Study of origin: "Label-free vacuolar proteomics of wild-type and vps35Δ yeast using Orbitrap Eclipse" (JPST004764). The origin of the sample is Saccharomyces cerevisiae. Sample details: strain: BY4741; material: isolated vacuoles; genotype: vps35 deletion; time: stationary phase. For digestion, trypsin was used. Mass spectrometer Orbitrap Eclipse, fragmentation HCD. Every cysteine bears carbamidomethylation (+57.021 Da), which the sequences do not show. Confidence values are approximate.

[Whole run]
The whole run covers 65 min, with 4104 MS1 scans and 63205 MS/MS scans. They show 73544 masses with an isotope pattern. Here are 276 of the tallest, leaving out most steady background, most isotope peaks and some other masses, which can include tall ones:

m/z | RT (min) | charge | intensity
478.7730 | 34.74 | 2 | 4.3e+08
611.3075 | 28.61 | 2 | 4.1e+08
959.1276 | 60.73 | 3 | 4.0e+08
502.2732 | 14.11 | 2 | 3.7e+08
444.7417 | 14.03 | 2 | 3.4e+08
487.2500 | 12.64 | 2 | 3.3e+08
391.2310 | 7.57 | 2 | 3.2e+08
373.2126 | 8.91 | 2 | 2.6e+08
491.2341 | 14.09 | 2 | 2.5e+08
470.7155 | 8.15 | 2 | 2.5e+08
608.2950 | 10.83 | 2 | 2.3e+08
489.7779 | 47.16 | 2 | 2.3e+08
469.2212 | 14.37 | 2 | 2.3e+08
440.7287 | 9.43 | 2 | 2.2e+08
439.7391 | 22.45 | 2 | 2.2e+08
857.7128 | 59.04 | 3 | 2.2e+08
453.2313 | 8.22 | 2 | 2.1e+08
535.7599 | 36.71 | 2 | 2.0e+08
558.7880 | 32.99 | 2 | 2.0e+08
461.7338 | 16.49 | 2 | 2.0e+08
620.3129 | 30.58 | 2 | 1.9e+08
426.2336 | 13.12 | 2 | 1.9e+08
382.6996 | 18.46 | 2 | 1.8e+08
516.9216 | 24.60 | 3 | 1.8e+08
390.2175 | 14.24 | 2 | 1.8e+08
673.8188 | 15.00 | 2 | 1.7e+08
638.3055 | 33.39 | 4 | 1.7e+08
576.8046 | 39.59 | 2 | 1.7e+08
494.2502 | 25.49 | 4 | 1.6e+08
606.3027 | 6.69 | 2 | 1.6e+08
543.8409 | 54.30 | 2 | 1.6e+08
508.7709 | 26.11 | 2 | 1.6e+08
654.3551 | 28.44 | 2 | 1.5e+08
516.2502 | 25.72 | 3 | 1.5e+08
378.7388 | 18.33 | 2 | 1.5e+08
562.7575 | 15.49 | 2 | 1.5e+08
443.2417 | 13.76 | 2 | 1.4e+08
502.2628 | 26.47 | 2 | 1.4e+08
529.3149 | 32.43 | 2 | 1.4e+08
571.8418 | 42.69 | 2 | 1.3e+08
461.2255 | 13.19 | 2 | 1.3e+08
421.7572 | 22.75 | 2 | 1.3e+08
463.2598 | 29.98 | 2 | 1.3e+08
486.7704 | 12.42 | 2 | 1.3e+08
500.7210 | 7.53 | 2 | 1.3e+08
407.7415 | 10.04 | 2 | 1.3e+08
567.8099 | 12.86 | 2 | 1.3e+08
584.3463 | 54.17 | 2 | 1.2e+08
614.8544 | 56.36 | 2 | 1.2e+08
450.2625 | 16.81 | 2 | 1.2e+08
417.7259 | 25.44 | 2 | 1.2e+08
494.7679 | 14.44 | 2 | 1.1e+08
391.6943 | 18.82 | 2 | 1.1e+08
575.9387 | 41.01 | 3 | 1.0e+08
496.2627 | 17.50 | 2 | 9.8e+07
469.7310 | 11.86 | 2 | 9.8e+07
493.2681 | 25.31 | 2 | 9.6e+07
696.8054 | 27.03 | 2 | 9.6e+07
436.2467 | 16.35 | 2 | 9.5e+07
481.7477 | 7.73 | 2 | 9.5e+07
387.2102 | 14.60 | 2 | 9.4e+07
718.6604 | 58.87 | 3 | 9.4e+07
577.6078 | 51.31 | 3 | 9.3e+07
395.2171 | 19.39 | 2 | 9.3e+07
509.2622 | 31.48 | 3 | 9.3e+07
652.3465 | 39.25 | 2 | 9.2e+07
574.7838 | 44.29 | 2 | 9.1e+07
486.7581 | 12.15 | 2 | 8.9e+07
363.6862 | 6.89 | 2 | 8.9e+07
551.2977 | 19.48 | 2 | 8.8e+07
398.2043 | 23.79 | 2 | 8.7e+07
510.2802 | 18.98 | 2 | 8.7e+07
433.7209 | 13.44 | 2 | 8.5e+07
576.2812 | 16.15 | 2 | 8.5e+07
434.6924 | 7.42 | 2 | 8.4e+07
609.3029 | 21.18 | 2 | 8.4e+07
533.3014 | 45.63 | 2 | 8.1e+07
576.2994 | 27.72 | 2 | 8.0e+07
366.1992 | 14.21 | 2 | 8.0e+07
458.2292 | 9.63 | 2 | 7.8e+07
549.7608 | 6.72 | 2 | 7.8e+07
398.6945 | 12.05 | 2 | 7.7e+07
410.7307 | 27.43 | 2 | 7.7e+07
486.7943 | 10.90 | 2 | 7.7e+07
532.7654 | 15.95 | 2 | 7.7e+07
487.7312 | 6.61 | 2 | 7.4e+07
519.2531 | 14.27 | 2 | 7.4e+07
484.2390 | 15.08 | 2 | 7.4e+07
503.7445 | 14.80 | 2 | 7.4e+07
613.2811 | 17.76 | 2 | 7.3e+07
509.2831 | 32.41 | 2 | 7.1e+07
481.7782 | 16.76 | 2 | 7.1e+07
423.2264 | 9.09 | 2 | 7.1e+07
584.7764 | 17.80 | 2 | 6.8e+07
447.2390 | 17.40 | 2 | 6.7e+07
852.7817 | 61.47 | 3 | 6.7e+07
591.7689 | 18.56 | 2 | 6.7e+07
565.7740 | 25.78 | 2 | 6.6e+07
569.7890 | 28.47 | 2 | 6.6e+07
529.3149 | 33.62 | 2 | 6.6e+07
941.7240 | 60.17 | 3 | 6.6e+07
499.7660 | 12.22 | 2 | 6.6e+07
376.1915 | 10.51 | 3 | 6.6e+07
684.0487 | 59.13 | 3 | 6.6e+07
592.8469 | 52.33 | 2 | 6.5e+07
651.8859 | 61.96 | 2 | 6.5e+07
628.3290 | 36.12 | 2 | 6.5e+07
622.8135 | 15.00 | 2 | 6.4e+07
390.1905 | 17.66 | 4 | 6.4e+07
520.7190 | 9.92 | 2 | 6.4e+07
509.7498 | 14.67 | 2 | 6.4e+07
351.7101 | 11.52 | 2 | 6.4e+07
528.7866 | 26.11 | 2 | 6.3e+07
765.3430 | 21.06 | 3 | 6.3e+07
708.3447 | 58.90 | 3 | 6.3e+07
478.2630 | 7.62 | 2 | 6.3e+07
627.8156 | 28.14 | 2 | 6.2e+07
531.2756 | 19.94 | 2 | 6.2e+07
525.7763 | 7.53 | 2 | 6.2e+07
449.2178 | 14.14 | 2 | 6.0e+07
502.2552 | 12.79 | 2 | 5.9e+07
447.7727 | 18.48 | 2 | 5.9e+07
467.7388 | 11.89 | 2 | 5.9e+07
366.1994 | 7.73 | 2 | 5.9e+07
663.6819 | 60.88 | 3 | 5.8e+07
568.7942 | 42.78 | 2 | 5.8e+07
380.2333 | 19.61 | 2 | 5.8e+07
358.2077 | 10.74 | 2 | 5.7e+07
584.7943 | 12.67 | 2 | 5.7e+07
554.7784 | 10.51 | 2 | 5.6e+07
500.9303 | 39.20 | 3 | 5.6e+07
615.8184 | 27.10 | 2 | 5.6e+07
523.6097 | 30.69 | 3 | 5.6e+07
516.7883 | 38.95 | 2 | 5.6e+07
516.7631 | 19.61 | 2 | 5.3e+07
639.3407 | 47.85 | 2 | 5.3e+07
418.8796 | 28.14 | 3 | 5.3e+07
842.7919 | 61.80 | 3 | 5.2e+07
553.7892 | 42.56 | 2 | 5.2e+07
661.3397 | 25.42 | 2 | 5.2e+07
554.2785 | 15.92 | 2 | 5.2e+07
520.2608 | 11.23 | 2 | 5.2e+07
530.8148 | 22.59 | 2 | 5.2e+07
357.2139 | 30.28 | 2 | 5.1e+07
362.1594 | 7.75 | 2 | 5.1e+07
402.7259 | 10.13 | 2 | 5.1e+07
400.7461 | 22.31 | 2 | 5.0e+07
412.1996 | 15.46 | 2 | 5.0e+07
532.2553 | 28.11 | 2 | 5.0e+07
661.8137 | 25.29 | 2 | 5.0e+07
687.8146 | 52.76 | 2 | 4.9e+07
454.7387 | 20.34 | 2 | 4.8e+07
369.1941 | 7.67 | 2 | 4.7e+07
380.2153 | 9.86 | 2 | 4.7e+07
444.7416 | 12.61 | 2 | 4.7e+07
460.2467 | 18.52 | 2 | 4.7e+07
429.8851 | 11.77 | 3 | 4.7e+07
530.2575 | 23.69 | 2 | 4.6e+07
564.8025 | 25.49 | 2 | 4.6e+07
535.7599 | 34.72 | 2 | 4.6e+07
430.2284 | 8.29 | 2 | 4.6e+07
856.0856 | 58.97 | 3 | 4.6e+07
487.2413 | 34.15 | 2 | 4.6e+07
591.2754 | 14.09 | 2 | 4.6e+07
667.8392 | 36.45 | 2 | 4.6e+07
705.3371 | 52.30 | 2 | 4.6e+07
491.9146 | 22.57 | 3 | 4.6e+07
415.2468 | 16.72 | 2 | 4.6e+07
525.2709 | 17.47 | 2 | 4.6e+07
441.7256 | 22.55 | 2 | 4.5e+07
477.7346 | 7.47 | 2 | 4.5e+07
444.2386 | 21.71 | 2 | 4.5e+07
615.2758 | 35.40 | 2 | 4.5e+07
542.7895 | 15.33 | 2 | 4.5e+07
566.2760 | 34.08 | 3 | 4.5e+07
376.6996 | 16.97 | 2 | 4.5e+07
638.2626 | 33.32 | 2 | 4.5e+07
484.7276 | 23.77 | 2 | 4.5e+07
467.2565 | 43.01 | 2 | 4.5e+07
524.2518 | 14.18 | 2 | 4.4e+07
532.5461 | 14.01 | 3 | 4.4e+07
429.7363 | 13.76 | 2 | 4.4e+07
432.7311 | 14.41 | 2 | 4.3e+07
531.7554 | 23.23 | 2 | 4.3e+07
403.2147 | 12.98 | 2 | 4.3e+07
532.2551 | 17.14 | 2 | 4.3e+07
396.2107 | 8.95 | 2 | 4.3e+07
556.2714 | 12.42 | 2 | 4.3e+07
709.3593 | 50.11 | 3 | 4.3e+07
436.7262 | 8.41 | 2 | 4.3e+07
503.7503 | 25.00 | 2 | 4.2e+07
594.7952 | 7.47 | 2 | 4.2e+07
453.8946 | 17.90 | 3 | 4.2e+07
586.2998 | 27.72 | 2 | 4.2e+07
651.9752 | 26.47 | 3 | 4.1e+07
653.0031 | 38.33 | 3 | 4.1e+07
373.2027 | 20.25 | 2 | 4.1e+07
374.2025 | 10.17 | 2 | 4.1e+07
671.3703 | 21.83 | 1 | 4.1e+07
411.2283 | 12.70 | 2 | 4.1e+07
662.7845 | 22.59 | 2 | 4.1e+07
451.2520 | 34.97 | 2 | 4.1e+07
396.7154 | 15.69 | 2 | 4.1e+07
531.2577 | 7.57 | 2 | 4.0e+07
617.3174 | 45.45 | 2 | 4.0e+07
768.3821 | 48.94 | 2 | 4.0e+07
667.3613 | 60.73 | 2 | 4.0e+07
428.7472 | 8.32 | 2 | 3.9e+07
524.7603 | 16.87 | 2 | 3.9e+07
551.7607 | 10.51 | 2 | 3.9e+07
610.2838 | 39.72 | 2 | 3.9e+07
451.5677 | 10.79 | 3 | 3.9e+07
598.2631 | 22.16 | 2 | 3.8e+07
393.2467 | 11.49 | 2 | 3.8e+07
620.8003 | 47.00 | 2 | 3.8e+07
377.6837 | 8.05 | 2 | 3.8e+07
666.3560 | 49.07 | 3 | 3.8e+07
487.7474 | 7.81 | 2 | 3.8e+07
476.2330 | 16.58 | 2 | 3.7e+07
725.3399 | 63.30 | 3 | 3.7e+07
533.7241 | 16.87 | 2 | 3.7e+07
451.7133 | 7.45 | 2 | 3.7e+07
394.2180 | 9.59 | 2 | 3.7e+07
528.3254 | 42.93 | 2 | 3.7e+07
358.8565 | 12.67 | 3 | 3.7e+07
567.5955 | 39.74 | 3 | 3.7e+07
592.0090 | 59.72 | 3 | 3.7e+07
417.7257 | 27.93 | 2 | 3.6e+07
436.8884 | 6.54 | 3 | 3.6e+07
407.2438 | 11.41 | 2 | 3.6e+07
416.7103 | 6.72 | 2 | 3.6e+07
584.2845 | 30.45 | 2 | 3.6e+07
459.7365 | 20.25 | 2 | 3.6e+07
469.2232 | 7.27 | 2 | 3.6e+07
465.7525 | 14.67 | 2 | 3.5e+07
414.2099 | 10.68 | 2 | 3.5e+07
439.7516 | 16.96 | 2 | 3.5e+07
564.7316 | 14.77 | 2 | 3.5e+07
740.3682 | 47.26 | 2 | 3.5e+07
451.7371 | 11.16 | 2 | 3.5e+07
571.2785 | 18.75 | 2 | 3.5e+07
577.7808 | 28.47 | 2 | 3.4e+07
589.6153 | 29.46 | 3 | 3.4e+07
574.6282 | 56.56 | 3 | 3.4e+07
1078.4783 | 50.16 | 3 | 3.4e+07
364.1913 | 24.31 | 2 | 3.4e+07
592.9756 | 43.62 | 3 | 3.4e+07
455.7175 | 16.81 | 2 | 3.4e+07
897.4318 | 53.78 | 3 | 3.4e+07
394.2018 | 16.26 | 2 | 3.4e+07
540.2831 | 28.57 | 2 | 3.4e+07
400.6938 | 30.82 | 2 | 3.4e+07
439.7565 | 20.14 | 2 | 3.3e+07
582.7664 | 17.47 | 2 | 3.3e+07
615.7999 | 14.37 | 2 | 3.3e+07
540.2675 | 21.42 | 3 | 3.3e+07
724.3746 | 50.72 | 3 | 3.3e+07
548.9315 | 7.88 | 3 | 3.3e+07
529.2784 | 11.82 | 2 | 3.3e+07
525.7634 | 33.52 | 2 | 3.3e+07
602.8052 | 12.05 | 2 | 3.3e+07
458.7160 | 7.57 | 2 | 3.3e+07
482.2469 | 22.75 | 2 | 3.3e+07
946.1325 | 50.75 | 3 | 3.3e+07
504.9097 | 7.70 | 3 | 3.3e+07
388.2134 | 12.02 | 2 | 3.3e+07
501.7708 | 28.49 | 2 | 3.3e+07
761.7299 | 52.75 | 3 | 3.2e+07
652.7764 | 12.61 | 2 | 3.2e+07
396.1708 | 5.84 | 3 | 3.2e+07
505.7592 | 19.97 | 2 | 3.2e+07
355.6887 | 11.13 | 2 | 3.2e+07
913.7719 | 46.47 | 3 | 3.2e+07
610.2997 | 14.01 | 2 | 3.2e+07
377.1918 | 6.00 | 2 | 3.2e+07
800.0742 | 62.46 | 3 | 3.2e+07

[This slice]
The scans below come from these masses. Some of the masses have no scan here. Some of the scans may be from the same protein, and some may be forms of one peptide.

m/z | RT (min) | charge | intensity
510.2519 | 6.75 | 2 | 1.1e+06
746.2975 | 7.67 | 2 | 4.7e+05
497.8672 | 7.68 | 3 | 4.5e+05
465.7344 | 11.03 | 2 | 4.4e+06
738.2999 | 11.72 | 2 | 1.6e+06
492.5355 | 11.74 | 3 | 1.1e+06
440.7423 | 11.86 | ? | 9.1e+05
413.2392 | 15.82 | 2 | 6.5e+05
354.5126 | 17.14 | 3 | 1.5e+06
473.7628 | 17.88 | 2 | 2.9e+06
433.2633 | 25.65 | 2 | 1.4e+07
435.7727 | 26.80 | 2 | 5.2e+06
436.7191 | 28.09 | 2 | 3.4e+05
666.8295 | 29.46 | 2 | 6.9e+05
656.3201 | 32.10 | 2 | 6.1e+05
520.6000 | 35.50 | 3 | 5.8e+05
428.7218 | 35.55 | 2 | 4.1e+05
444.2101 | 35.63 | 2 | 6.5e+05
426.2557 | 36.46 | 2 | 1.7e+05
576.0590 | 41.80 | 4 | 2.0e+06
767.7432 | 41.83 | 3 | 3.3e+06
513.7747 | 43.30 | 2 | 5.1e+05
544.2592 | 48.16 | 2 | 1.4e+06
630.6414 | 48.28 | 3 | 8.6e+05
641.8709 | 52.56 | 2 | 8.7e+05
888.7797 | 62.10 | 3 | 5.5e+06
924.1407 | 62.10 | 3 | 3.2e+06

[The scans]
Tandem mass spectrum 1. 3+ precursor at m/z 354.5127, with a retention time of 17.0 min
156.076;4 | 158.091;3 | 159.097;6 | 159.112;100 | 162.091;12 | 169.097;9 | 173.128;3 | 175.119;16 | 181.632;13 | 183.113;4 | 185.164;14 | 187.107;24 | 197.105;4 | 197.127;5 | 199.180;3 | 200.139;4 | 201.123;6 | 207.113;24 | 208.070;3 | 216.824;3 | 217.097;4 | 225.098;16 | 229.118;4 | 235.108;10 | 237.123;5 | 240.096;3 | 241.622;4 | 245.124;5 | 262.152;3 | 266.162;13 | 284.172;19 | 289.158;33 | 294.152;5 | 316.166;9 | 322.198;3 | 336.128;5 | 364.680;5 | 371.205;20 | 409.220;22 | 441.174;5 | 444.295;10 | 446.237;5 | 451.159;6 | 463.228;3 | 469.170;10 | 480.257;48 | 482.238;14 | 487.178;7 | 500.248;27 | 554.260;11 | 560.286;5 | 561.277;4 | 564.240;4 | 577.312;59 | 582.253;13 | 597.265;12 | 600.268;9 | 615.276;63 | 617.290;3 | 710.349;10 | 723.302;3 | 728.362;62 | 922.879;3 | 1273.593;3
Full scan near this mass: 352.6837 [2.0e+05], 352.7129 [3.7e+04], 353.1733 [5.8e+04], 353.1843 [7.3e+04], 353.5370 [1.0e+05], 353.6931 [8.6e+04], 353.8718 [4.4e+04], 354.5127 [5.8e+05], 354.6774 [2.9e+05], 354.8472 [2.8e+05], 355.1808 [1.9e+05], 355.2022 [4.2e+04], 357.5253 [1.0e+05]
Explained peaks:
ion	m/z
y5	615.276
y6	728.362
y4	500.248
a2	207.113
y3	371.205
y2	284.172
y4-18	482.238
y2-18	266.162
y5-18	597.265
b2	235.108
y6-18	710.349
internal-DESH	469.170
b3-18	316.166
y6^2	364.680
y4-18^2	241.622
b2-18	217.097
Best candidate: FSVIDESHK [99%]
From: Intermembrane lipid transfer protein VPS13 (VPS13, Q07878)

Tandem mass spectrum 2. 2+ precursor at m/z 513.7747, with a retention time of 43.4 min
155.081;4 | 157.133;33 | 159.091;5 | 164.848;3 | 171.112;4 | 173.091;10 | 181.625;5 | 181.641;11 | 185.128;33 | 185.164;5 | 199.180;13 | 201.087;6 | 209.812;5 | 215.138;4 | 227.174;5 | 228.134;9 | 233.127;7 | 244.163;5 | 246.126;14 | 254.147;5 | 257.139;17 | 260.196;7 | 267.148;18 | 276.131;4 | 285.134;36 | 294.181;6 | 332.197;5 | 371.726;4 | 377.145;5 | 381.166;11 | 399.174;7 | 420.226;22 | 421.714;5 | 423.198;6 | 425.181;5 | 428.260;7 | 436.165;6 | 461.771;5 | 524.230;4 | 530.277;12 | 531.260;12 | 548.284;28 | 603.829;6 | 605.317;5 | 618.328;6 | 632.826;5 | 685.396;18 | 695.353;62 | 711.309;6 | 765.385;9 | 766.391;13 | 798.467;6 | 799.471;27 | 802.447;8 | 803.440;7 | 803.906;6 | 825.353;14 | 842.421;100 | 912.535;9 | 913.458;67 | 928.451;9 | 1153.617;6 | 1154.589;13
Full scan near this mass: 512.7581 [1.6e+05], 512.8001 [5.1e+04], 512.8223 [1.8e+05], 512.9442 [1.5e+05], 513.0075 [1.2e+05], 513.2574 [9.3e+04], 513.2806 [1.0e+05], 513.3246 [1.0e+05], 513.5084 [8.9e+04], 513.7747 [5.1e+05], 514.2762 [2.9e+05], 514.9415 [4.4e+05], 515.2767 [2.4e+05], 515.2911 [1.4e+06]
Explained peaks:
ion	m/z
y6	842.421
y7	913.458
y5	695.353
a2	157.133
b2	185.128
y4	548.284
y3	420.226
y4-18	530.277
y4-17	531.260
y2	260.196
internal-FQC	436.165
b3	332.197
y6^2	421.714
internal-FQ	276.131
Best candidate: IAFFQCIK [99%]
From: Intermembrane lipid transfer protein VPS13 (VPS13, Q07878)

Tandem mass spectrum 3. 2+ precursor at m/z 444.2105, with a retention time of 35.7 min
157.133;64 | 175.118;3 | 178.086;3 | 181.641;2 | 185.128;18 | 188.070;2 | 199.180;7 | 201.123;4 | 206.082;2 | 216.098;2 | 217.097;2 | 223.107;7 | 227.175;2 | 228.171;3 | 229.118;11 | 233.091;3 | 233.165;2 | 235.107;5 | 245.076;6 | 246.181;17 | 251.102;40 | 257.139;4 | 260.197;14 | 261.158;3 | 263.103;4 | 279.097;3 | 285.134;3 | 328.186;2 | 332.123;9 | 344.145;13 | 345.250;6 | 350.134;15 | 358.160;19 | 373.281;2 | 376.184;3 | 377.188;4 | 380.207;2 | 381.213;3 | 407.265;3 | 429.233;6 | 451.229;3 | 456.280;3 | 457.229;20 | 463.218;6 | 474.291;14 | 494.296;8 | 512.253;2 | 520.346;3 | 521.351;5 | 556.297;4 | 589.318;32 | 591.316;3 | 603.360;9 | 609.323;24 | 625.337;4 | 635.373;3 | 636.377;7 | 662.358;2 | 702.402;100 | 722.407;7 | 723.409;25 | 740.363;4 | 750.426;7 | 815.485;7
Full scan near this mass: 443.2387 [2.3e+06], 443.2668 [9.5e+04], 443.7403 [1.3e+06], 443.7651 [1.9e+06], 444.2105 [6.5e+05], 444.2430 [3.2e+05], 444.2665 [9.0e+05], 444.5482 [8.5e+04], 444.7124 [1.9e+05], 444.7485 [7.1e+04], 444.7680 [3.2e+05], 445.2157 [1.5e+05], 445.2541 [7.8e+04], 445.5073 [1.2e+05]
Explained peaks:
ion	m/z
a2	251.102
y5	609.323
y2	260.197
y4	494.296
y5-18	591.316
y3	407.265
b2	279.097
Best candidate: DYDSFLK [95%]
From: Intermembrane lipid transfer protein VPS13 (VPS13, Q07878)

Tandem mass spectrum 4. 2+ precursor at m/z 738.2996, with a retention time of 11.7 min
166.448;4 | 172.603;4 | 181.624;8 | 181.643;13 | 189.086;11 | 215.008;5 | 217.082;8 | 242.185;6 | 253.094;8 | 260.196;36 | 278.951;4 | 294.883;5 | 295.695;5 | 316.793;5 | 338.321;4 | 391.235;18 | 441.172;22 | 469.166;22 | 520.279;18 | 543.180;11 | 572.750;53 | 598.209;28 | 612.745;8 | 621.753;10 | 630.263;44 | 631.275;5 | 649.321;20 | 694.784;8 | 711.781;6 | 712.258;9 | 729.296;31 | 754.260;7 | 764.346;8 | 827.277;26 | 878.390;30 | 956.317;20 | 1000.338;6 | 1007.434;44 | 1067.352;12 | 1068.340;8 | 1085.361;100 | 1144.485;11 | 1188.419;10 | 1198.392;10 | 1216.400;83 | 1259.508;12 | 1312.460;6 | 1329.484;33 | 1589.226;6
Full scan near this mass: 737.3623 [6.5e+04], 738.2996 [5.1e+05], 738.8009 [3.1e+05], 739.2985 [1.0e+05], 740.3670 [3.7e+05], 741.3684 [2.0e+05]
Explained peaks:
ion	m/z
b9	1085.361
b10	1216.400
y9^2	572.750
y10^2	630.263
y8	1007.434
y2	260.196
b11	1329.484
precursor-18^2	729.296
y7	878.390
b5	598.209
b7	827.277
a4	441.172
b4	469.166
b8	956.317
y5	649.321
y4	520.279
y3	391.235
b9-18	1067.352
y10	1259.508
b9^2	543.180
a2	189.086
y9	1144.485
y10-17^2	621.753
b10-18	1198.392
b6	712.258
internal-DH	253.094
b9-17	1068.340
y6	764.346
b2	217.082
y11^2	694.784
b11-17	1312.460
y2-18	242.185
Best candidate: SEDHENDEEMIK [99%]
From: Intermembrane lipid transfer protein VPS13 (VPS13, Q07878)

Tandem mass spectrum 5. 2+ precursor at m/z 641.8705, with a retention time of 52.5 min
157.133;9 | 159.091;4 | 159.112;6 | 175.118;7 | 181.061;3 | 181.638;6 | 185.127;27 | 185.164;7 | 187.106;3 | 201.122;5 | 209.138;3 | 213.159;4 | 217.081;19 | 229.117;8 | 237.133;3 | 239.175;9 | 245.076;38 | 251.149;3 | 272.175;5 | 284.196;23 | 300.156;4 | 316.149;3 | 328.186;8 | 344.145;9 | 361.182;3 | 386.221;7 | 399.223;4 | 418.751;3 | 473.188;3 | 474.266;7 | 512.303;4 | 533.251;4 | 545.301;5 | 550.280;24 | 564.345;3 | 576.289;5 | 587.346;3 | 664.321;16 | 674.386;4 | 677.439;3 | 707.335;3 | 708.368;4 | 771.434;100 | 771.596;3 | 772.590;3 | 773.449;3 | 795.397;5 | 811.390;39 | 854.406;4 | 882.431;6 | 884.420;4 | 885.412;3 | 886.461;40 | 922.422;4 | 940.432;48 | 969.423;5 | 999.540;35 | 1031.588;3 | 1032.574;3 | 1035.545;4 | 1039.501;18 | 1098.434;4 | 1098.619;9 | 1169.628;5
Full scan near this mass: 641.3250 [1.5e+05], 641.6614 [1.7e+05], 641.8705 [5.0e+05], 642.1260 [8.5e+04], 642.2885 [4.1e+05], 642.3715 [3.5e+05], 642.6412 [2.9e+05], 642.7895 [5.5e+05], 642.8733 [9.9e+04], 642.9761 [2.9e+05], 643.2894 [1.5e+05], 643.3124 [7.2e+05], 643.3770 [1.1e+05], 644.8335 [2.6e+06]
Explained peaks:
ion	m/z
y7	771.434
y8	886.461
y9	999.540
b2	185.127
b3	284.196
a2	157.133
y10	1098.619
internal-LD	229.117
internal-VLD	328.186
y7^2	386.221
y4	474.266
y1	175.118
internal-VL-28	185.164
internal-SI	201.122
internal-AVLD	399.223
y6	674.386
internal-LGE	300.156
internal-VL	213.159
b5	512.303
y5	587.346
y3	361.182
Best candidate: LAVLDPSILGER [99%]
From: Intermembrane lipid transfer protein VPS13 (VPS13, Q07878)
Likely co-fragmented peptide: DEVEFNPFMR (2+, m/z 642.29): b2 245.076, b3 344.145, b4 473.188, y4 550.280, y5 664.321, y6 811.390, y7 940.432, y8 1039.501

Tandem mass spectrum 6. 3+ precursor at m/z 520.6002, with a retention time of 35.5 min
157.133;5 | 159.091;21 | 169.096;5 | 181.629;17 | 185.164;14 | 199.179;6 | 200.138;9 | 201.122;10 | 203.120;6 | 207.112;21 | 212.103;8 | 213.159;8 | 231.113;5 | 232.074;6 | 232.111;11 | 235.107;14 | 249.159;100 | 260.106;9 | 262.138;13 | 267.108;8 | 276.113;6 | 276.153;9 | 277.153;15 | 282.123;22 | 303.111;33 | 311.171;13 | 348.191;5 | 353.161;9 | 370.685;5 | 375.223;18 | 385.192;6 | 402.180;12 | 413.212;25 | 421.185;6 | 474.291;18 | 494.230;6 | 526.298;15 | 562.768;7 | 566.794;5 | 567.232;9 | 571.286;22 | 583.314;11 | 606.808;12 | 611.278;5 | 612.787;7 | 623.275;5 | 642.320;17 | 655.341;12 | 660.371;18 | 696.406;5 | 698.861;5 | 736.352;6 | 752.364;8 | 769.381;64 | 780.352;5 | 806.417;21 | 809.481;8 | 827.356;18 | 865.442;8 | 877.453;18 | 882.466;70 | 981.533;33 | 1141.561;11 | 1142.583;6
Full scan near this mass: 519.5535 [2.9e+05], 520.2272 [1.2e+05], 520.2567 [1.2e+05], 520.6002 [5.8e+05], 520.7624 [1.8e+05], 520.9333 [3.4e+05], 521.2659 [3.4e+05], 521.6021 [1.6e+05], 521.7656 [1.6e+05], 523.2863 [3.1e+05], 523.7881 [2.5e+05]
Explained peaks:
ion	m/z
a2	249.159
y7	882.466
y6	769.381
internal-AAC	303.111
y8	981.533
y3	413.212
y9^2	571.286
y3^2	207.112
y11^2	642.320
y4	526.298
b2	277.153
internal-VI-28	185.164
y5	655.341
internal-AACV	402.180
y10^2	606.808
internal-CV-28	232.111
y9	1141.561
y2	276.153
internal-CV	260.106
y6-17	752.364
internal-VI	213.159
internal-HE	267.108
y7-17	865.442
y9-17^2	562.768
y6^2	385.192
internal-AC	232.074
y12^2	698.861
b3	348.191
Best candidate: YIAACVINEIHEK [99%]
From: Intermembrane lipid transfer protein VPS13 (VPS13, Q07878)

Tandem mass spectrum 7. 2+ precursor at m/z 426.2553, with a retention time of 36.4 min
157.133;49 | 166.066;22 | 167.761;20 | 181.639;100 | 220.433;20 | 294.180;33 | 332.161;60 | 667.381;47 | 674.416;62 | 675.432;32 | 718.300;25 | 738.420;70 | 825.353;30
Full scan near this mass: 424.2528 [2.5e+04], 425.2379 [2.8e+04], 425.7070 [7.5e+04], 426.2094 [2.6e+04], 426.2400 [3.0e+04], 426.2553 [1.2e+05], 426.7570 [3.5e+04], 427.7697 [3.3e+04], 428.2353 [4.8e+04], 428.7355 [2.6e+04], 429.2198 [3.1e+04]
Explained peaks:
ion	m/z
y6	738.420
b3	332.161
a2	157.133
y5	667.381
y2	294.180
Best candidate: LAM(ox)LIFK [99%]
From: Intermembrane lipid transfer protein VPS13 (VPS13, Q07878)

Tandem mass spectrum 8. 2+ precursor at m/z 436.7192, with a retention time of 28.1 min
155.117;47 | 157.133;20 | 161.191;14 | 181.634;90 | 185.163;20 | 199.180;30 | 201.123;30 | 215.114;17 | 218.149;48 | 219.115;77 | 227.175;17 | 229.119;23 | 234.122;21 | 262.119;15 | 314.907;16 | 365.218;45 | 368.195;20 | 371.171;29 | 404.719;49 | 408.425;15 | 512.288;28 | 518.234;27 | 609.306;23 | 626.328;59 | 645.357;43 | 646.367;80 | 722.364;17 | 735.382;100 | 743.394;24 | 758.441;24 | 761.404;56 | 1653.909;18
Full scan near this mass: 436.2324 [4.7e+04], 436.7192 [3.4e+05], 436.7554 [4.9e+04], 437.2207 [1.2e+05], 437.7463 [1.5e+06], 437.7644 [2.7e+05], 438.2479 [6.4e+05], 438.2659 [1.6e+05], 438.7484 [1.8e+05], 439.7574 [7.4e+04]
Explained peaks:
ion	m/z
a2	219.115
y5	626.328
precursor-64^2	404.719
y2	218.149
y3	365.218
y2-17	201.123
y4	512.288
y5-17	609.306
Best candidate: M(ox)VNFFAK [99%]
From: Intermembrane lipid transfer protein VPS13 (VPS13, Q07878)

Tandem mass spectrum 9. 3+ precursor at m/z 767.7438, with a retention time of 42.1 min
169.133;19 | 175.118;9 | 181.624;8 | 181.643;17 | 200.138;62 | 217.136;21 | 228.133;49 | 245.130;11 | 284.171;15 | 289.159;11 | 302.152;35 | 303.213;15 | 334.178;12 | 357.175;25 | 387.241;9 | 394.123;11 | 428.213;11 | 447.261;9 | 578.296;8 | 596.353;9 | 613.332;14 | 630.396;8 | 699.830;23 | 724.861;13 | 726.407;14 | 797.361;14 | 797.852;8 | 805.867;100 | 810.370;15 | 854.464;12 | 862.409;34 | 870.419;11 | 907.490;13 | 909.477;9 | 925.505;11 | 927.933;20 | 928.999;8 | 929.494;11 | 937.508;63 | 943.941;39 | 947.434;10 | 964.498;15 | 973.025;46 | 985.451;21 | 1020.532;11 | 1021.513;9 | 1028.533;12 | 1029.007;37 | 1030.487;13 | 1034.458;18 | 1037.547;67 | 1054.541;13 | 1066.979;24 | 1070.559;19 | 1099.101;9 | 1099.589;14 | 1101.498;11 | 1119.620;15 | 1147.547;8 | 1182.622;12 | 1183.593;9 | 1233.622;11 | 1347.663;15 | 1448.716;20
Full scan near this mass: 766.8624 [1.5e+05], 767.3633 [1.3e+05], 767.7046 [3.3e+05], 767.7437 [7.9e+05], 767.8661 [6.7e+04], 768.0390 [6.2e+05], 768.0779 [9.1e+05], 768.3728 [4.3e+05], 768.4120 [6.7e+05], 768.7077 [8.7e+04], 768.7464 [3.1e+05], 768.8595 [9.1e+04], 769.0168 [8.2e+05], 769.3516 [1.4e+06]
Explained peaks:
ion	m/z
y18^2	1037.547
y16^2	937.508
a2	200.138
b2	228.133
y17^2	973.025
b3	357.175
y2	284.171
b10	1119.620
y6	726.407
y5	613.332
y8-18	907.490
y9	1054.541
y7	854.464
y18-18^2	1028.533
y8	925.505
y16-17^2 13C	929.494
b4	428.213
b8	909.477
y16-17^2	928.999
Best candidate: NLEAPLRDPIQEAQLSELHK [99%]
From: Intermembrane lipid transfer protein VPS13 (VPS13, Q07878)

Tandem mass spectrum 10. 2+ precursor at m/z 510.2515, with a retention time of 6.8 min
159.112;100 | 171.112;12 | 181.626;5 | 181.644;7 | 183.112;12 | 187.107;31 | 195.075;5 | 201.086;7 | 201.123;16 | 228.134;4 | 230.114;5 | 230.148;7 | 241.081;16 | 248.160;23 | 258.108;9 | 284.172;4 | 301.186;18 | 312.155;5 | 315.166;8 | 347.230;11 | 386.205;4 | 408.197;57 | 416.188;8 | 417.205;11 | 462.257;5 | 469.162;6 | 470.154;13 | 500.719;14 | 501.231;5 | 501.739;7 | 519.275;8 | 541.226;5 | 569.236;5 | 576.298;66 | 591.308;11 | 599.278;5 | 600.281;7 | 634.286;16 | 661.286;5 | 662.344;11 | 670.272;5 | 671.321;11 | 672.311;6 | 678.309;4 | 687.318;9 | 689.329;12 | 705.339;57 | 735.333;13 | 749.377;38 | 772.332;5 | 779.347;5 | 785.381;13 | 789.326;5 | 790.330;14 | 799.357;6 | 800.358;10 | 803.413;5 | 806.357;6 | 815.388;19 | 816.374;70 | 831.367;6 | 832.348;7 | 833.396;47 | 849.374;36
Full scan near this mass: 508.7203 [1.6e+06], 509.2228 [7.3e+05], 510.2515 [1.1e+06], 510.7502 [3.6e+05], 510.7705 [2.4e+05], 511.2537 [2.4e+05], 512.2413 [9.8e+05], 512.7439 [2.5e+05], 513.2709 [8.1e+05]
Explained peaks:
ion	m/z
a2	159.112
y8-17	816.374
y6	576.298
y8-18^2	408.197
y7	705.339
y8	833.396
b2	187.107
y2	248.160
y8-18	815.388
internal-VT	201.123
internal-VT-18	183.112
y3	347.230
y8^2	417.205
internal-QE	258.108
y7-18	687.318
b3	315.166
y5	519.275
y2-18	230.148
precursor-17^2	501.739
y4	462.257
b6-17	541.226
internal-QE-28	230.114
b5	501.231
internal-VQ	228.134
Best candidate: SVQEGGDVTK [99%]
From: Intermembrane lipid transfer protein VPS13 (VPS13, Q07878)

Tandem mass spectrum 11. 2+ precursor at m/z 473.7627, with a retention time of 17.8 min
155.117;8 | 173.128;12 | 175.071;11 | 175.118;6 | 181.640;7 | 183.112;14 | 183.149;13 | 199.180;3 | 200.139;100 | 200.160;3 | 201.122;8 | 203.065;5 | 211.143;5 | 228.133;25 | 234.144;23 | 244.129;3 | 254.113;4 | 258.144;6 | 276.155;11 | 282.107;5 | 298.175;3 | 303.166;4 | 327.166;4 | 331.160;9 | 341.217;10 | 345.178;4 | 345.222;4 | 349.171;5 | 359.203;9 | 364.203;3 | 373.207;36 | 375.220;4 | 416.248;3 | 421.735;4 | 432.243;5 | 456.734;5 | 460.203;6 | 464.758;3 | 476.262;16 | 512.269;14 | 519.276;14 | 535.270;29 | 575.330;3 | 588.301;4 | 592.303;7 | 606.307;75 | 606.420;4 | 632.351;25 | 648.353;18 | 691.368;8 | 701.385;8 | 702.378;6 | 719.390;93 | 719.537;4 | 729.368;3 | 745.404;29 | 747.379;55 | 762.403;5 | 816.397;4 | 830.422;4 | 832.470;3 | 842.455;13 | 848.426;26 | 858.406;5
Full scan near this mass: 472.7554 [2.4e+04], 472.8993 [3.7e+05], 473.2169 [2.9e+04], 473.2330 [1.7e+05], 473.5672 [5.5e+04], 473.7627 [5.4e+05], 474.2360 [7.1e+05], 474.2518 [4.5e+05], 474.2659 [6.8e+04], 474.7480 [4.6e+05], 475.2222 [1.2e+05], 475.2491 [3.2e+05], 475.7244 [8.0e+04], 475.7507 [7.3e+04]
Explained peaks:
ion	m/z
a2	200.139
y7	719.390
y6	606.307
b2	228.133
y5	519.276
internal-IS-18	183.112
internal-IS-28	173.128
internal-SS	175.071
y2	276.155
b3	341.217
internal-SSGV	331.160
internal-IS	201.122
y7-18	701.385
y2-18	258.144
y4	432.243
y3	375.220
y6-18	588.301
internal-ISSG	345.178
internal-SGV	244.129
y8	832.470
precursor-18^2	464.758
Best candidate: NLISSGVEK [99%]
From: Intermembrane lipid transfer protein VPS13 (VPS13, Q07878)
Likely co-fragmented peptide: DSPLSVDSK (2+, m/z 474.24): b2 203.065, y2 234.144, y3 349.171, y5 535.270, y6 648.353, y7 745.404

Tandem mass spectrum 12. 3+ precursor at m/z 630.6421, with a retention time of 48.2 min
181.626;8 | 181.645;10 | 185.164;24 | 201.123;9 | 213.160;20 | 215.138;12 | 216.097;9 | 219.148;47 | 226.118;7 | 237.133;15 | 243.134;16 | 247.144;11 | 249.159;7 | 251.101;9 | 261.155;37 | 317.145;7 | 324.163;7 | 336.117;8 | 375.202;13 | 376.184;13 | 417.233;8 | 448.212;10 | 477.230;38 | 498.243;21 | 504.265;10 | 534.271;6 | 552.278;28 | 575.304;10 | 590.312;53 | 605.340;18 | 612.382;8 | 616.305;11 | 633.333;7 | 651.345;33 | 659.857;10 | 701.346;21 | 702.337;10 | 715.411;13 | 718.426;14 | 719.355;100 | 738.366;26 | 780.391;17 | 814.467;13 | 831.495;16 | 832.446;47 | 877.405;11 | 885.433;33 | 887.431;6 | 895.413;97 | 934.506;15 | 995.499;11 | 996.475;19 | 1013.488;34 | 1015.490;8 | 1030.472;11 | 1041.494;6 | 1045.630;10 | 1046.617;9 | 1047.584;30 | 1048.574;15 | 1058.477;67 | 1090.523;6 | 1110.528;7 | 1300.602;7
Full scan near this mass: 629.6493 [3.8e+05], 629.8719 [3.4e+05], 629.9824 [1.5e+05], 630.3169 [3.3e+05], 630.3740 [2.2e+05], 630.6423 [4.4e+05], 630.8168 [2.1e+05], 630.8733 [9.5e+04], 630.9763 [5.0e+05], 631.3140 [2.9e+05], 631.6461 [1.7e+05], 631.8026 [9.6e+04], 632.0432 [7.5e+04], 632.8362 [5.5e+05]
Explained peaks:
ion	m/z
y6	719.355
b8	895.413
b9	1058.477
y5	590.312
y7	832.446
y4	477.230
y2	261.155
b6	651.345
b5	552.278
y6-18	701.346
b7	780.391
internal-IE	243.134
b2	237.133
y3	376.184
internal-LT	215.138
b8-18	877.405
y8	995.499
y6-17	702.337
b8^2	448.212
internal-SL	201.123
b3	324.163
b6-18	633.333
y9	1110.528
b11	1300.602
b5-18	534.271
Best candidate: VHSLDVEDYIELTDNK [99%]
From: Intermembrane lipid transfer protein VPS13 (VPS13, Q07878)

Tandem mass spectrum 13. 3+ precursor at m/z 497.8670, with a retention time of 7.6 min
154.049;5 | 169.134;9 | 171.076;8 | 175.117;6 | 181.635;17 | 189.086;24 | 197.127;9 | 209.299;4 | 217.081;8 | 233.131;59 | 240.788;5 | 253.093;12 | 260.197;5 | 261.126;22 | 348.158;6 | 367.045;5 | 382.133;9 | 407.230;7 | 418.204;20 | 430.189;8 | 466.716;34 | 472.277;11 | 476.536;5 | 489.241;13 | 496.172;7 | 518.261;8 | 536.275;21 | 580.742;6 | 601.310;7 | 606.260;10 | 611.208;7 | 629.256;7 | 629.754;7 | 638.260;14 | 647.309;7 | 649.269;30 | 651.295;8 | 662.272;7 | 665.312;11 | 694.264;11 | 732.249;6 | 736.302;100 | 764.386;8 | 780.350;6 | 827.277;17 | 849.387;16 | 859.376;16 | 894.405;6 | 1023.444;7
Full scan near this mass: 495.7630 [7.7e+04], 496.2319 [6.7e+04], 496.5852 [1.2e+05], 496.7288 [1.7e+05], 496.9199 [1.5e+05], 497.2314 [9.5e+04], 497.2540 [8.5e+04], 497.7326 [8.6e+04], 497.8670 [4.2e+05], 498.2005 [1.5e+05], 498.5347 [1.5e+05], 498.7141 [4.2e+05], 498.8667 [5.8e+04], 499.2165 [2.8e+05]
Against scan 4, the neutral mass is about 15.99 Da heavier. The peaks in common include scan 4's b2, b7 and y2. Shifted by that mass: that scan's y3 to 407.230, y4 to 536.275, y5 to 665.312, y6 to 780.350, y7 to 894.405.
Explained peaks:
ion	m/z
a2	189.086
y4	536.275
b7	827.277
y10^2	638.260
y11-17^2	694.264
y4-64	472.277
y5	665.312
y10-64^2	606.260
internal-EDH	382.133
b2	217.081
y4-18	518.261
y10-17^2	629.754
y3	407.230
y5-18	647.309
y8	1023.444
y10-18^2	629.256
y7	894.405
y9^2	580.742
y6	780.350
y2	260.197
precursor-64^3	476.536
Best candidate: SEDHENDEEM(ox)IK [99%]
From: Intermembrane lipid transfer protein VPS13 (VPS13, Q07878)

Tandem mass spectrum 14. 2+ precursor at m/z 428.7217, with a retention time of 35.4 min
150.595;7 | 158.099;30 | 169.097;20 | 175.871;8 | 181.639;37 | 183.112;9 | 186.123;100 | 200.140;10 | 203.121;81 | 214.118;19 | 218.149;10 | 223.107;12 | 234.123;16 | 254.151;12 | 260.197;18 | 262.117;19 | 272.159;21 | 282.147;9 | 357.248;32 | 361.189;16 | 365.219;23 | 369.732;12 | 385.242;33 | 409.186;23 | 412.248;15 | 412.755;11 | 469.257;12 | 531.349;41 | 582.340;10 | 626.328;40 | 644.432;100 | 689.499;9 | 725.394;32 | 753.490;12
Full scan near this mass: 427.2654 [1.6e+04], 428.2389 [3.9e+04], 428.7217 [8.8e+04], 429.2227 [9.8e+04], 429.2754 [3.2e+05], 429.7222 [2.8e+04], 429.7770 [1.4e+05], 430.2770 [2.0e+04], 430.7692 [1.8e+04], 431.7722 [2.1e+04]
Relative to scan 8, this peptide measures about 16.00 Da lighter. Recurring here: scan 8's y2, y3 and y5.
Explained peaks:
ion	m/z
a2	203.121
y5	626.328
y6	725.394
internal-NFF	409.186
y3	365.219
internal-VNF	361.189
y2-18	200.140
y2	218.149
Best candidate: MVNFFAK [95%]
From: Intermembrane lipid transfer protein VPS13 (VPS13, Q07878)

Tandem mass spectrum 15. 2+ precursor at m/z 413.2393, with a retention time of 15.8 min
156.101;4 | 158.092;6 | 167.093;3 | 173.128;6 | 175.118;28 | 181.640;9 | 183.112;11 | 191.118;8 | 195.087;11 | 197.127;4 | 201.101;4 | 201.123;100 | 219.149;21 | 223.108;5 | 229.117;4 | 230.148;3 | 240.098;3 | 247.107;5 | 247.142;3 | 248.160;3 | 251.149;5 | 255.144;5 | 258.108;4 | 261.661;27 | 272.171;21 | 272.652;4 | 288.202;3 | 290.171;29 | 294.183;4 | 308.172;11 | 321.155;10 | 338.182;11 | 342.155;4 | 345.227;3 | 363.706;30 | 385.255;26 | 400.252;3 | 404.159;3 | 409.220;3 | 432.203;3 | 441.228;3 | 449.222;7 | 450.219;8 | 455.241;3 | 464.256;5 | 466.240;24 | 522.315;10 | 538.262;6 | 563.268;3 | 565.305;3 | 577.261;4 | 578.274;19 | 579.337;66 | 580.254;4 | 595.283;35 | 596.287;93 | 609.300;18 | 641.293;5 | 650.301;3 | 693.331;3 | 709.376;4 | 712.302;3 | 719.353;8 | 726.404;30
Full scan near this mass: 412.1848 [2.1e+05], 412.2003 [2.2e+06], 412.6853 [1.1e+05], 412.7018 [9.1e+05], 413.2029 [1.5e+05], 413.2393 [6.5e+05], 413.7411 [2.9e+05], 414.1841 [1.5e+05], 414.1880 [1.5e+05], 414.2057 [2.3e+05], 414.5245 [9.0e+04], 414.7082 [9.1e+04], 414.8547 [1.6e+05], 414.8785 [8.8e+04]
Explained peaks:
ion	m/z
y5	579.337
y6	726.404
y6^2	363.706
y5^2	290.171
y1	175.118
y4^2	261.661
y3	385.255
y2	272.171
a2	219.149
internal-GHL	308.172
y4	522.315
y1-17	158.092
y2-17	255.144
internal-FGH	342.155
y6-17	709.376
b4	441.228
internal-FGHL	455.241
b2	247.142
Best candidate: VFGHLPR [99%]
From: Intermembrane lipid transfer protein VPS13 (VPS13, Q07878)

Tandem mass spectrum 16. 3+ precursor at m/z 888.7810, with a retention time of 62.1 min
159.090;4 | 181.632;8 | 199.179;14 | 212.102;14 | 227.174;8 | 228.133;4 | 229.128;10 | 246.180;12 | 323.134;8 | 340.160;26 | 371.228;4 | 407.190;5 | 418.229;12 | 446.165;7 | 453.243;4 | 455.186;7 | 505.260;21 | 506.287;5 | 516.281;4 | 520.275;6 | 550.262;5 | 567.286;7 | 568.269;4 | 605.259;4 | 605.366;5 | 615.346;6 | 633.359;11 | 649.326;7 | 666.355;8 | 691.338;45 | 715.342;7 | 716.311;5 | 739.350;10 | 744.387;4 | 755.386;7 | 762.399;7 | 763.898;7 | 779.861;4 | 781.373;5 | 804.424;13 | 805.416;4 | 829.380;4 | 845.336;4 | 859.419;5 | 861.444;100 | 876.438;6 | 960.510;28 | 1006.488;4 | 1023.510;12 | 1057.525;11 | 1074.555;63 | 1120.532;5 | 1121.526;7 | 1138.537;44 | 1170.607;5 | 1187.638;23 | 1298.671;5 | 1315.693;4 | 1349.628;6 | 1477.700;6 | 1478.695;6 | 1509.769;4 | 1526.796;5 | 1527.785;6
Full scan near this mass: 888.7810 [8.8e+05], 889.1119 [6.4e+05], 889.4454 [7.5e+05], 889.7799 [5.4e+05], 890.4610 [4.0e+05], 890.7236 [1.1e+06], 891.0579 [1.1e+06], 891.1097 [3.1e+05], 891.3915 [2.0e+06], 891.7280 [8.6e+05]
Explained peaks:
ion	m/z
y8	861.444
y10	1074.555
y6	691.338
b10	1138.537
y9	960.510
internal-PNQ	340.160
y11	1187.638
y5	505.260
a2	199.179
internal-PN	212.102
y7	804.424
y2	246.180
y4	418.229
b9	1023.510
b6	633.359
y10-17	1057.525
b2	227.174
internal-PNQLNV	666.355
y14-17^2	755.386
b7	762.399
y14^2	763.898
internal-PNQLN	567.286
b10-18 13C	1121.526
internal-DPNQ	455.186
internal-WSGD	446.165
b13 13C	1478.695
b12	1349.628
b6-18	615.346
b13	1477.700
b8	876.438
b8-17	859.419
y14	1526.796
b10-18	1120.532
a6	605.366
internal-GSYV	407.190
y11-17	1170.607
y12-17	1298.671
b9-17	1006.488
b4	371.228
b5-18	516.281
y12	1315.693
immonium W	159.090
b7-18	744.387
internal-LN	228.133
internal-PNQL	453.243
y14-17	1509.769
Best candidate: LLGSYVENFDPNQLNVGIWSGDVK [99%]
From: Intermembrane lipid transfer protein VPS13 (VPS13, Q07878)

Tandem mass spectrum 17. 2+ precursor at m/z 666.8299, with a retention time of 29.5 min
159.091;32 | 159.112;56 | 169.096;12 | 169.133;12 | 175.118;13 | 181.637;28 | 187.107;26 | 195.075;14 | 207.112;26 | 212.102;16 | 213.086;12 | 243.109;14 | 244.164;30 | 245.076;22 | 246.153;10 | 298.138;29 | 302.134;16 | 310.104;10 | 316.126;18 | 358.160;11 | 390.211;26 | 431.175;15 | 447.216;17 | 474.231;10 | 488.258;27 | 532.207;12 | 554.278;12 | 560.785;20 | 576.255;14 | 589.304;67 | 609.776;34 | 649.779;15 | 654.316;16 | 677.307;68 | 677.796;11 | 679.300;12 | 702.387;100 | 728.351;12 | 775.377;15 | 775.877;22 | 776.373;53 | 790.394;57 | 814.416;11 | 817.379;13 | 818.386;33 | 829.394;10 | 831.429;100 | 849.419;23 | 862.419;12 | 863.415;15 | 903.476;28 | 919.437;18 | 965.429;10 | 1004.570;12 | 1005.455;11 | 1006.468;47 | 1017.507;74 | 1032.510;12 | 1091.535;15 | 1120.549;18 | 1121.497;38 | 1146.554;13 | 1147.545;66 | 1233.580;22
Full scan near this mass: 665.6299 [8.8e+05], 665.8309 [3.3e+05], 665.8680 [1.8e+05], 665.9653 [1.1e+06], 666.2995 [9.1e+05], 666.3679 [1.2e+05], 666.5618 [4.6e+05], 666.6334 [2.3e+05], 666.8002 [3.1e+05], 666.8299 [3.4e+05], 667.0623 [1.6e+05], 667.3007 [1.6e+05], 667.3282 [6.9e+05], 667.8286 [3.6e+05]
Explained peaks:
ion	m/z
y7	831.429
y6	702.387
y8	1017.507
y5	589.304
a2	159.112
immonium W	159.091
b3-18	298.138
y4	488.258
b2	187.107
y10	1233.580
y9	1146.554
y1	175.118
b2-18	169.096
y2	246.153
Best candidate: VSEWELTNQAR [99%]
From: Intermembrane lipid transfer protein VPS13 (VPS13, Q07878)

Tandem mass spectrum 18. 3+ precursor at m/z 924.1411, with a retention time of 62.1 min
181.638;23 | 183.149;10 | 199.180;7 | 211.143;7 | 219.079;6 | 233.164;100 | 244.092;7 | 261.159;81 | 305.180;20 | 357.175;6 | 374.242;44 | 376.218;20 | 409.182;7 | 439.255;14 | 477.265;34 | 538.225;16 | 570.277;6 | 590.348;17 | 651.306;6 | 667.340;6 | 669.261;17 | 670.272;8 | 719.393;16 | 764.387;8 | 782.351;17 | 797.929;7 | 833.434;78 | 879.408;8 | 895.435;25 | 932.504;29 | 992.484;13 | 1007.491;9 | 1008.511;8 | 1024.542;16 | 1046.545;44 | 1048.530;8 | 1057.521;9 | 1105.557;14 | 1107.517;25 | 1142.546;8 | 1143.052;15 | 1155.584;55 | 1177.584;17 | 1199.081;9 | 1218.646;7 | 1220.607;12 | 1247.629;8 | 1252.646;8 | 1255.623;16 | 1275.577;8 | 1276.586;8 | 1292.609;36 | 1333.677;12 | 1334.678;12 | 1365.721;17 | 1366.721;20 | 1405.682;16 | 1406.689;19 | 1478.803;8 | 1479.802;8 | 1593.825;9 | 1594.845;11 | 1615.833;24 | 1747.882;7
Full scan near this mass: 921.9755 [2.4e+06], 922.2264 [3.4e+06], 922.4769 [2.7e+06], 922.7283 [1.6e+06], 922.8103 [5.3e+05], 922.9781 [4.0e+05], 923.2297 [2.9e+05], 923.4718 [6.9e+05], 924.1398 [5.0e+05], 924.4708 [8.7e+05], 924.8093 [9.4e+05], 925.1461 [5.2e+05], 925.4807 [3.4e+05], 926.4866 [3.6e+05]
Explained peaks:
ion	m/z
a2	233.164
b2	261.159
y8	833.434
b10	1155.584
b3	374.242
y10	1046.545
y12	1292.609
y5	477.265
y9	932.504
y15	1615.833
b12 13C	1366.721
y3	305.180
y4	376.218
b12	1365.721
y6	590.348
y11	1177.584
b9	1024.542
y23^2	1255.623
y7	719.393
y21^2 13C	1143.052
internal-PILD	439.255
internal-PI-28	183.149
b14	1593.825
y22^2	1199.081
b13 13C	1479.802
y12-17 13C	1276.586
b13	1478.803
y21^2	1142.546
b11	1252.646
y12-17	1275.577
internal-GDVH	409.182
internal-NE	244.092
internal-PI	211.143
internal-NEI	357.175
Best candidate: FILIGDVHEMPILDMNVNEITASAK [99%]
From: Intermembrane lipid transfer protein VPS13 (VPS13, Q07878)

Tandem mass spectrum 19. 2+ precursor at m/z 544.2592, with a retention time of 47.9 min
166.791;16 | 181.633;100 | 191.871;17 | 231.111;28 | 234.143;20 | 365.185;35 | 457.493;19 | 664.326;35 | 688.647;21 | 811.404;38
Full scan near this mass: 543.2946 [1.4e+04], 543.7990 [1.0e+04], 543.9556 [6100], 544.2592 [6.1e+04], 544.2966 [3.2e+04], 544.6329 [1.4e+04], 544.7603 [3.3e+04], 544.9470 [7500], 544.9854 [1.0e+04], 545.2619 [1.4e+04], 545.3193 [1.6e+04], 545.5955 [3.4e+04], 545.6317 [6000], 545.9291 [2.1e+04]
Explained peaks:
ion	m/z
y7	811.404
y6	664.326
y3	365.185
y2	234.143
Best candidate: EFFDAIMSK [99%]
From: Intermembrane lipid transfer protein VPS13 (VPS13, Q07878)

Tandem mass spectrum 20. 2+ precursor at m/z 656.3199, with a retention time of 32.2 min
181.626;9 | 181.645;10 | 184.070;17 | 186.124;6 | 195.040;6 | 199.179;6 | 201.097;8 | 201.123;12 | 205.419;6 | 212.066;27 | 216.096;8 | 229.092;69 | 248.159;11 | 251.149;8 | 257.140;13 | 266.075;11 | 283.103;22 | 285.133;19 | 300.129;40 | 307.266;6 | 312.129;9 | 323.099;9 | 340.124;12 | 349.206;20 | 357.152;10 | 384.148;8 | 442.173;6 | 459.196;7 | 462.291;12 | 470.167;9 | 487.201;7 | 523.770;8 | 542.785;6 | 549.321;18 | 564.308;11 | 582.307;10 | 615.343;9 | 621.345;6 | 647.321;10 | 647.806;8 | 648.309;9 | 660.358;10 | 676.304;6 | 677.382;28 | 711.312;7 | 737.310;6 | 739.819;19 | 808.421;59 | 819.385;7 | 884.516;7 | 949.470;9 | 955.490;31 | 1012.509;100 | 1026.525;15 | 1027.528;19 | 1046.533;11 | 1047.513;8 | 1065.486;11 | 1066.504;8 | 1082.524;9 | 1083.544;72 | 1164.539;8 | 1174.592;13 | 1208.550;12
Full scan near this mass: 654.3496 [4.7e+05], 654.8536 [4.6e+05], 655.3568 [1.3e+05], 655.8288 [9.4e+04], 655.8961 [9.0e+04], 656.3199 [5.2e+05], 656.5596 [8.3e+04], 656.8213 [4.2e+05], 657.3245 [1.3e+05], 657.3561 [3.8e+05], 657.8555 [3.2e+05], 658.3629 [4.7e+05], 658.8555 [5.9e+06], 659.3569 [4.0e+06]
Explained peaks:
ion	m/z
y9	1012.509
y10	1083.544
b2	229.092
y7	808.421
b3	300.129
y8	955.490
y6	677.382
b2-17	212.066
b3-17	283.103
y3	349.206
y5	549.321
b4-17	340.124
internal-SL	201.123
y4	462.291
y2	248.159
y6-17	660.358
precursor-18^2	647.321
b4	357.152
precursor-17^2 13C	648.309
precursor-17^2	647.806
a2	201.097
internal-QS	216.096
Best candidate: NNAGFMQSLTTK [99%]
From: Intermembrane lipid transfer protein VPS13 (VPS13, Q07878)

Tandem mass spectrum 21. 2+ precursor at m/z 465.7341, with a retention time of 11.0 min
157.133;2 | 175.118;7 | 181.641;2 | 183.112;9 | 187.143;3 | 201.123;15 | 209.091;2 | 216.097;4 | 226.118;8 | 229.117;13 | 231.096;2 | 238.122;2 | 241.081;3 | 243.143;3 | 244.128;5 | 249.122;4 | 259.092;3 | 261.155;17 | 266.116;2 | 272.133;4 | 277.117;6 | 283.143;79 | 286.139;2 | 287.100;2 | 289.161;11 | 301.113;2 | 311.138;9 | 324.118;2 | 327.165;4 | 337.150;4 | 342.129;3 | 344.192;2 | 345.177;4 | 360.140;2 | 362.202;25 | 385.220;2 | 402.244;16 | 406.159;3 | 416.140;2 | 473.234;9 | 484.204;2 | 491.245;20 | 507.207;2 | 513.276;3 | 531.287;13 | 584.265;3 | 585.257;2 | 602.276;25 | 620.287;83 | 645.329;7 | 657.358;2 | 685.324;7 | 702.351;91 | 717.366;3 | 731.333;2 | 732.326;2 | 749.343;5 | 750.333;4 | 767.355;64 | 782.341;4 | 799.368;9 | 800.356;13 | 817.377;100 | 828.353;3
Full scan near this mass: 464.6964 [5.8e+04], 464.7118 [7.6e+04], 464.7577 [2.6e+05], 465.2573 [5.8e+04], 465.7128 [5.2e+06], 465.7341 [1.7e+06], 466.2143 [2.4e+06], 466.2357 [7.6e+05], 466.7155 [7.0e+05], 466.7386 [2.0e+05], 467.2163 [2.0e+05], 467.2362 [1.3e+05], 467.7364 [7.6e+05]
Explained peaks:
ion	m/z
y7	817.377
y6	702.351
y3	402.244
a2	201.123
b2	229.117
y7-17	800.356
y4	531.287
y2	289.161
y7-18	799.368
y5	645.329
y6-17	685.324
y1	175.118
y2-17	272.133
y4-18	513.276
internal-DGNE	416.140
internal-GNE	301.113
y3-17	385.220
b3	286.139
internal-DGN	287.100
Best candidate: IDGNEINR [99%]
From: Intermembrane lipid transfer protein VPS13 (VPS13, Q07878)

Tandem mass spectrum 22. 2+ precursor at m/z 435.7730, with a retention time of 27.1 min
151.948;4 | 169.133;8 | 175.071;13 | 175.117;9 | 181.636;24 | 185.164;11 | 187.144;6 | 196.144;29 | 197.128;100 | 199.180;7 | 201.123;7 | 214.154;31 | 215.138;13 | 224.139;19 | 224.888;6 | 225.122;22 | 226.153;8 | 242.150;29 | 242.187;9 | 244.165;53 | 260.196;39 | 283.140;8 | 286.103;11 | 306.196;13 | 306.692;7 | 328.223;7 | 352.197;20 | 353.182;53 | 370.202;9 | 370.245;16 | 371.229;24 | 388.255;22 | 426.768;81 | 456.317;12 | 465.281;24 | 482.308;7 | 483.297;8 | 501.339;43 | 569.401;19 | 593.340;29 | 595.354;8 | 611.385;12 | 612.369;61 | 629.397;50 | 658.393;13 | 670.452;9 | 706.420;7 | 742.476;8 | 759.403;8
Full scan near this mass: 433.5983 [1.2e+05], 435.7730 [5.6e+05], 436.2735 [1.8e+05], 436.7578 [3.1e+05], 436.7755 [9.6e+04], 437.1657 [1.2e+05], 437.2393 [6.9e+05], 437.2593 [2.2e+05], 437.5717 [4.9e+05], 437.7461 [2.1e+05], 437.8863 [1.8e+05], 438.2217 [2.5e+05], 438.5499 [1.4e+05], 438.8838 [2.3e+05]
Explained peaks:
ion	m/z
precursor-18^2	426.768
y5-17	612.369
b3-17	353.182
y5	629.397
y4	501.339
y2	260.196
a2	214.154
b5-18	593.340
b2	242.150
b4-18	465.281
y3-17	371.229
b2-17	225.122
y3	388.255
b3-18	352.197
b2-18	224.139
y3-18	370.245
y2-18	242.187
y6	742.476
b4	483.297
b6-18	706.420
y5-17^2	306.692
Best candidate: QIQLQLK [99%]
From: Intermembrane lipid transfer protein VPS13 (VPS13, Q07878)

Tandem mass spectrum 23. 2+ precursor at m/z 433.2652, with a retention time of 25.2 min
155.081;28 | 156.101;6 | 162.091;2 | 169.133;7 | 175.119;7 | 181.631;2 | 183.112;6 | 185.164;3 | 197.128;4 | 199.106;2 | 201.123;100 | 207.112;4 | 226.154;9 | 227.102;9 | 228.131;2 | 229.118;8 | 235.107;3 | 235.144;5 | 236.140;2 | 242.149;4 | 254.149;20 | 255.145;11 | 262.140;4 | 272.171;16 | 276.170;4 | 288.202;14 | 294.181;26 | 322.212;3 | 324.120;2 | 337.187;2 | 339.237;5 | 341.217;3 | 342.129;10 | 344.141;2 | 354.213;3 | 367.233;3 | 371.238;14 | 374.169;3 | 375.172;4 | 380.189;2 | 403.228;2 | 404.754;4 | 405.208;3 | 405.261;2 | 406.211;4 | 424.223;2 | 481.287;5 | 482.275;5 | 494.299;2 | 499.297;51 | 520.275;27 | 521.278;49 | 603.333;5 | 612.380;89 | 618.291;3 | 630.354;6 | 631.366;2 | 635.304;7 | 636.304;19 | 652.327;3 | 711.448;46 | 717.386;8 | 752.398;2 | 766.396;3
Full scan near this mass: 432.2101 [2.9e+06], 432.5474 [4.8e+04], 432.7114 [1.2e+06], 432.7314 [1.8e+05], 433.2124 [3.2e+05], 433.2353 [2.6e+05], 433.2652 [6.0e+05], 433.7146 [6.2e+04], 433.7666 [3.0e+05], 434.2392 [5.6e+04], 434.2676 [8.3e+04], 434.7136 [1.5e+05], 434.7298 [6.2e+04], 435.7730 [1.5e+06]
Explained peaks:
ion	m/z
y5	612.380
y4	499.297
y6	711.448
b2	155.081
b3	254.149
y2	272.171
y3	371.238
y2-17	255.145
a3	226.154
y1	175.119
internal-PV-28	169.133
y4-18	481.287
a4	339.237
y4-17	482.275
internal-PV	197.128
y7^2	404.754
internal-LQ	242.149
b4	367.233
internal-VLQ	341.217
y3-17	354.213
b3-18	236.140
Best candidate: GPVLQVPR [99%]
From: Intermembrane lipid transfer protein VPS13 (VPS13, Q07878)

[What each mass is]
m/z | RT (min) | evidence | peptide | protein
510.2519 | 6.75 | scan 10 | SVQEGGDVTK | VPS13
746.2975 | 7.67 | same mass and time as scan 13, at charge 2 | SEDHENDEEM(ox)IK | VPS13
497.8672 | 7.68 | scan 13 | SEDHENDEEM(ox)IK | VPS13
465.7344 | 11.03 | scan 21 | IDGNEINR | VPS13
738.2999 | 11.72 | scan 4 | SEDHENDEEMIK | VPS13
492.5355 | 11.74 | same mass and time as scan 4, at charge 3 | SEDHENDEEMIK | VPS13
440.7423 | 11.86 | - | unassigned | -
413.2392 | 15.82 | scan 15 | VFGHLPR | VPS13
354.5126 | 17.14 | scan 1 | FSVIDESHK | VPS13
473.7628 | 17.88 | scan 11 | NLISSGVEK | VPS13
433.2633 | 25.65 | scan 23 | GPVLQVPR | VPS13
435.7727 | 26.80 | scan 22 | QIQLQLK | VPS13
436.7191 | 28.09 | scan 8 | M(ox)VNFFAK | VPS13
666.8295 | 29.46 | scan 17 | VSEWELTNQAR | VPS13
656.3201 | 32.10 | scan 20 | NNAGFMQSLTTK | VPS13
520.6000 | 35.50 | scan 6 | YIAACVINEIHEK | VPS13
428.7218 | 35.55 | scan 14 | MVNFFAK | VPS13
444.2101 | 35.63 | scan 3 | DYDSFLK | VPS13
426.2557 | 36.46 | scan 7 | LAM(ox)LIFK | VPS13
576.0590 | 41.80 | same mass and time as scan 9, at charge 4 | NLEAPLRDPIQEAQLSELHK | VPS13
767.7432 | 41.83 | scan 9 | NLEAPLRDPIQEAQLSELHK | VPS13
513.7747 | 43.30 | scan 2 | IAFFQCIK | VPS13
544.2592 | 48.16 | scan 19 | EFFDAIMSK | VPS13
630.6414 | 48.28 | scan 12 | VHSLDVEDYIELTDNK | VPS13
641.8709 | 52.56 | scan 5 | LAVLDPSILGER | VPS13
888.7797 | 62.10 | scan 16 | LLGSYVENFDPNQLNVGIWSGDVK | VPS13
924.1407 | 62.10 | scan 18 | FILIGDVHEMPILDMNVNEITASAK | VPS13

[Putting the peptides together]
- Scans 1, 2, 3, 4, 5, 6, 7, 8, 9, 10, 11, 12, 13, 14, 15, 16, 17, 18, 19, 20, 21, 22 and 23: 21 peptides of Intermembrane lipid transfer protein VPS13 (VPS13, Q07878). These scans cover residues 13-36, 93-104, 114-124, 142-153, 345-357, 388-407, 501-508, 746-753, 818-824, 872-878, 908-915, 949-964, 968-976, 1155-1161, 1179-1185, 1253-1261, 1521-1529, 1553-1562, 1668-1674, 1709-1720 and 1753-1777 of its 3144 residues.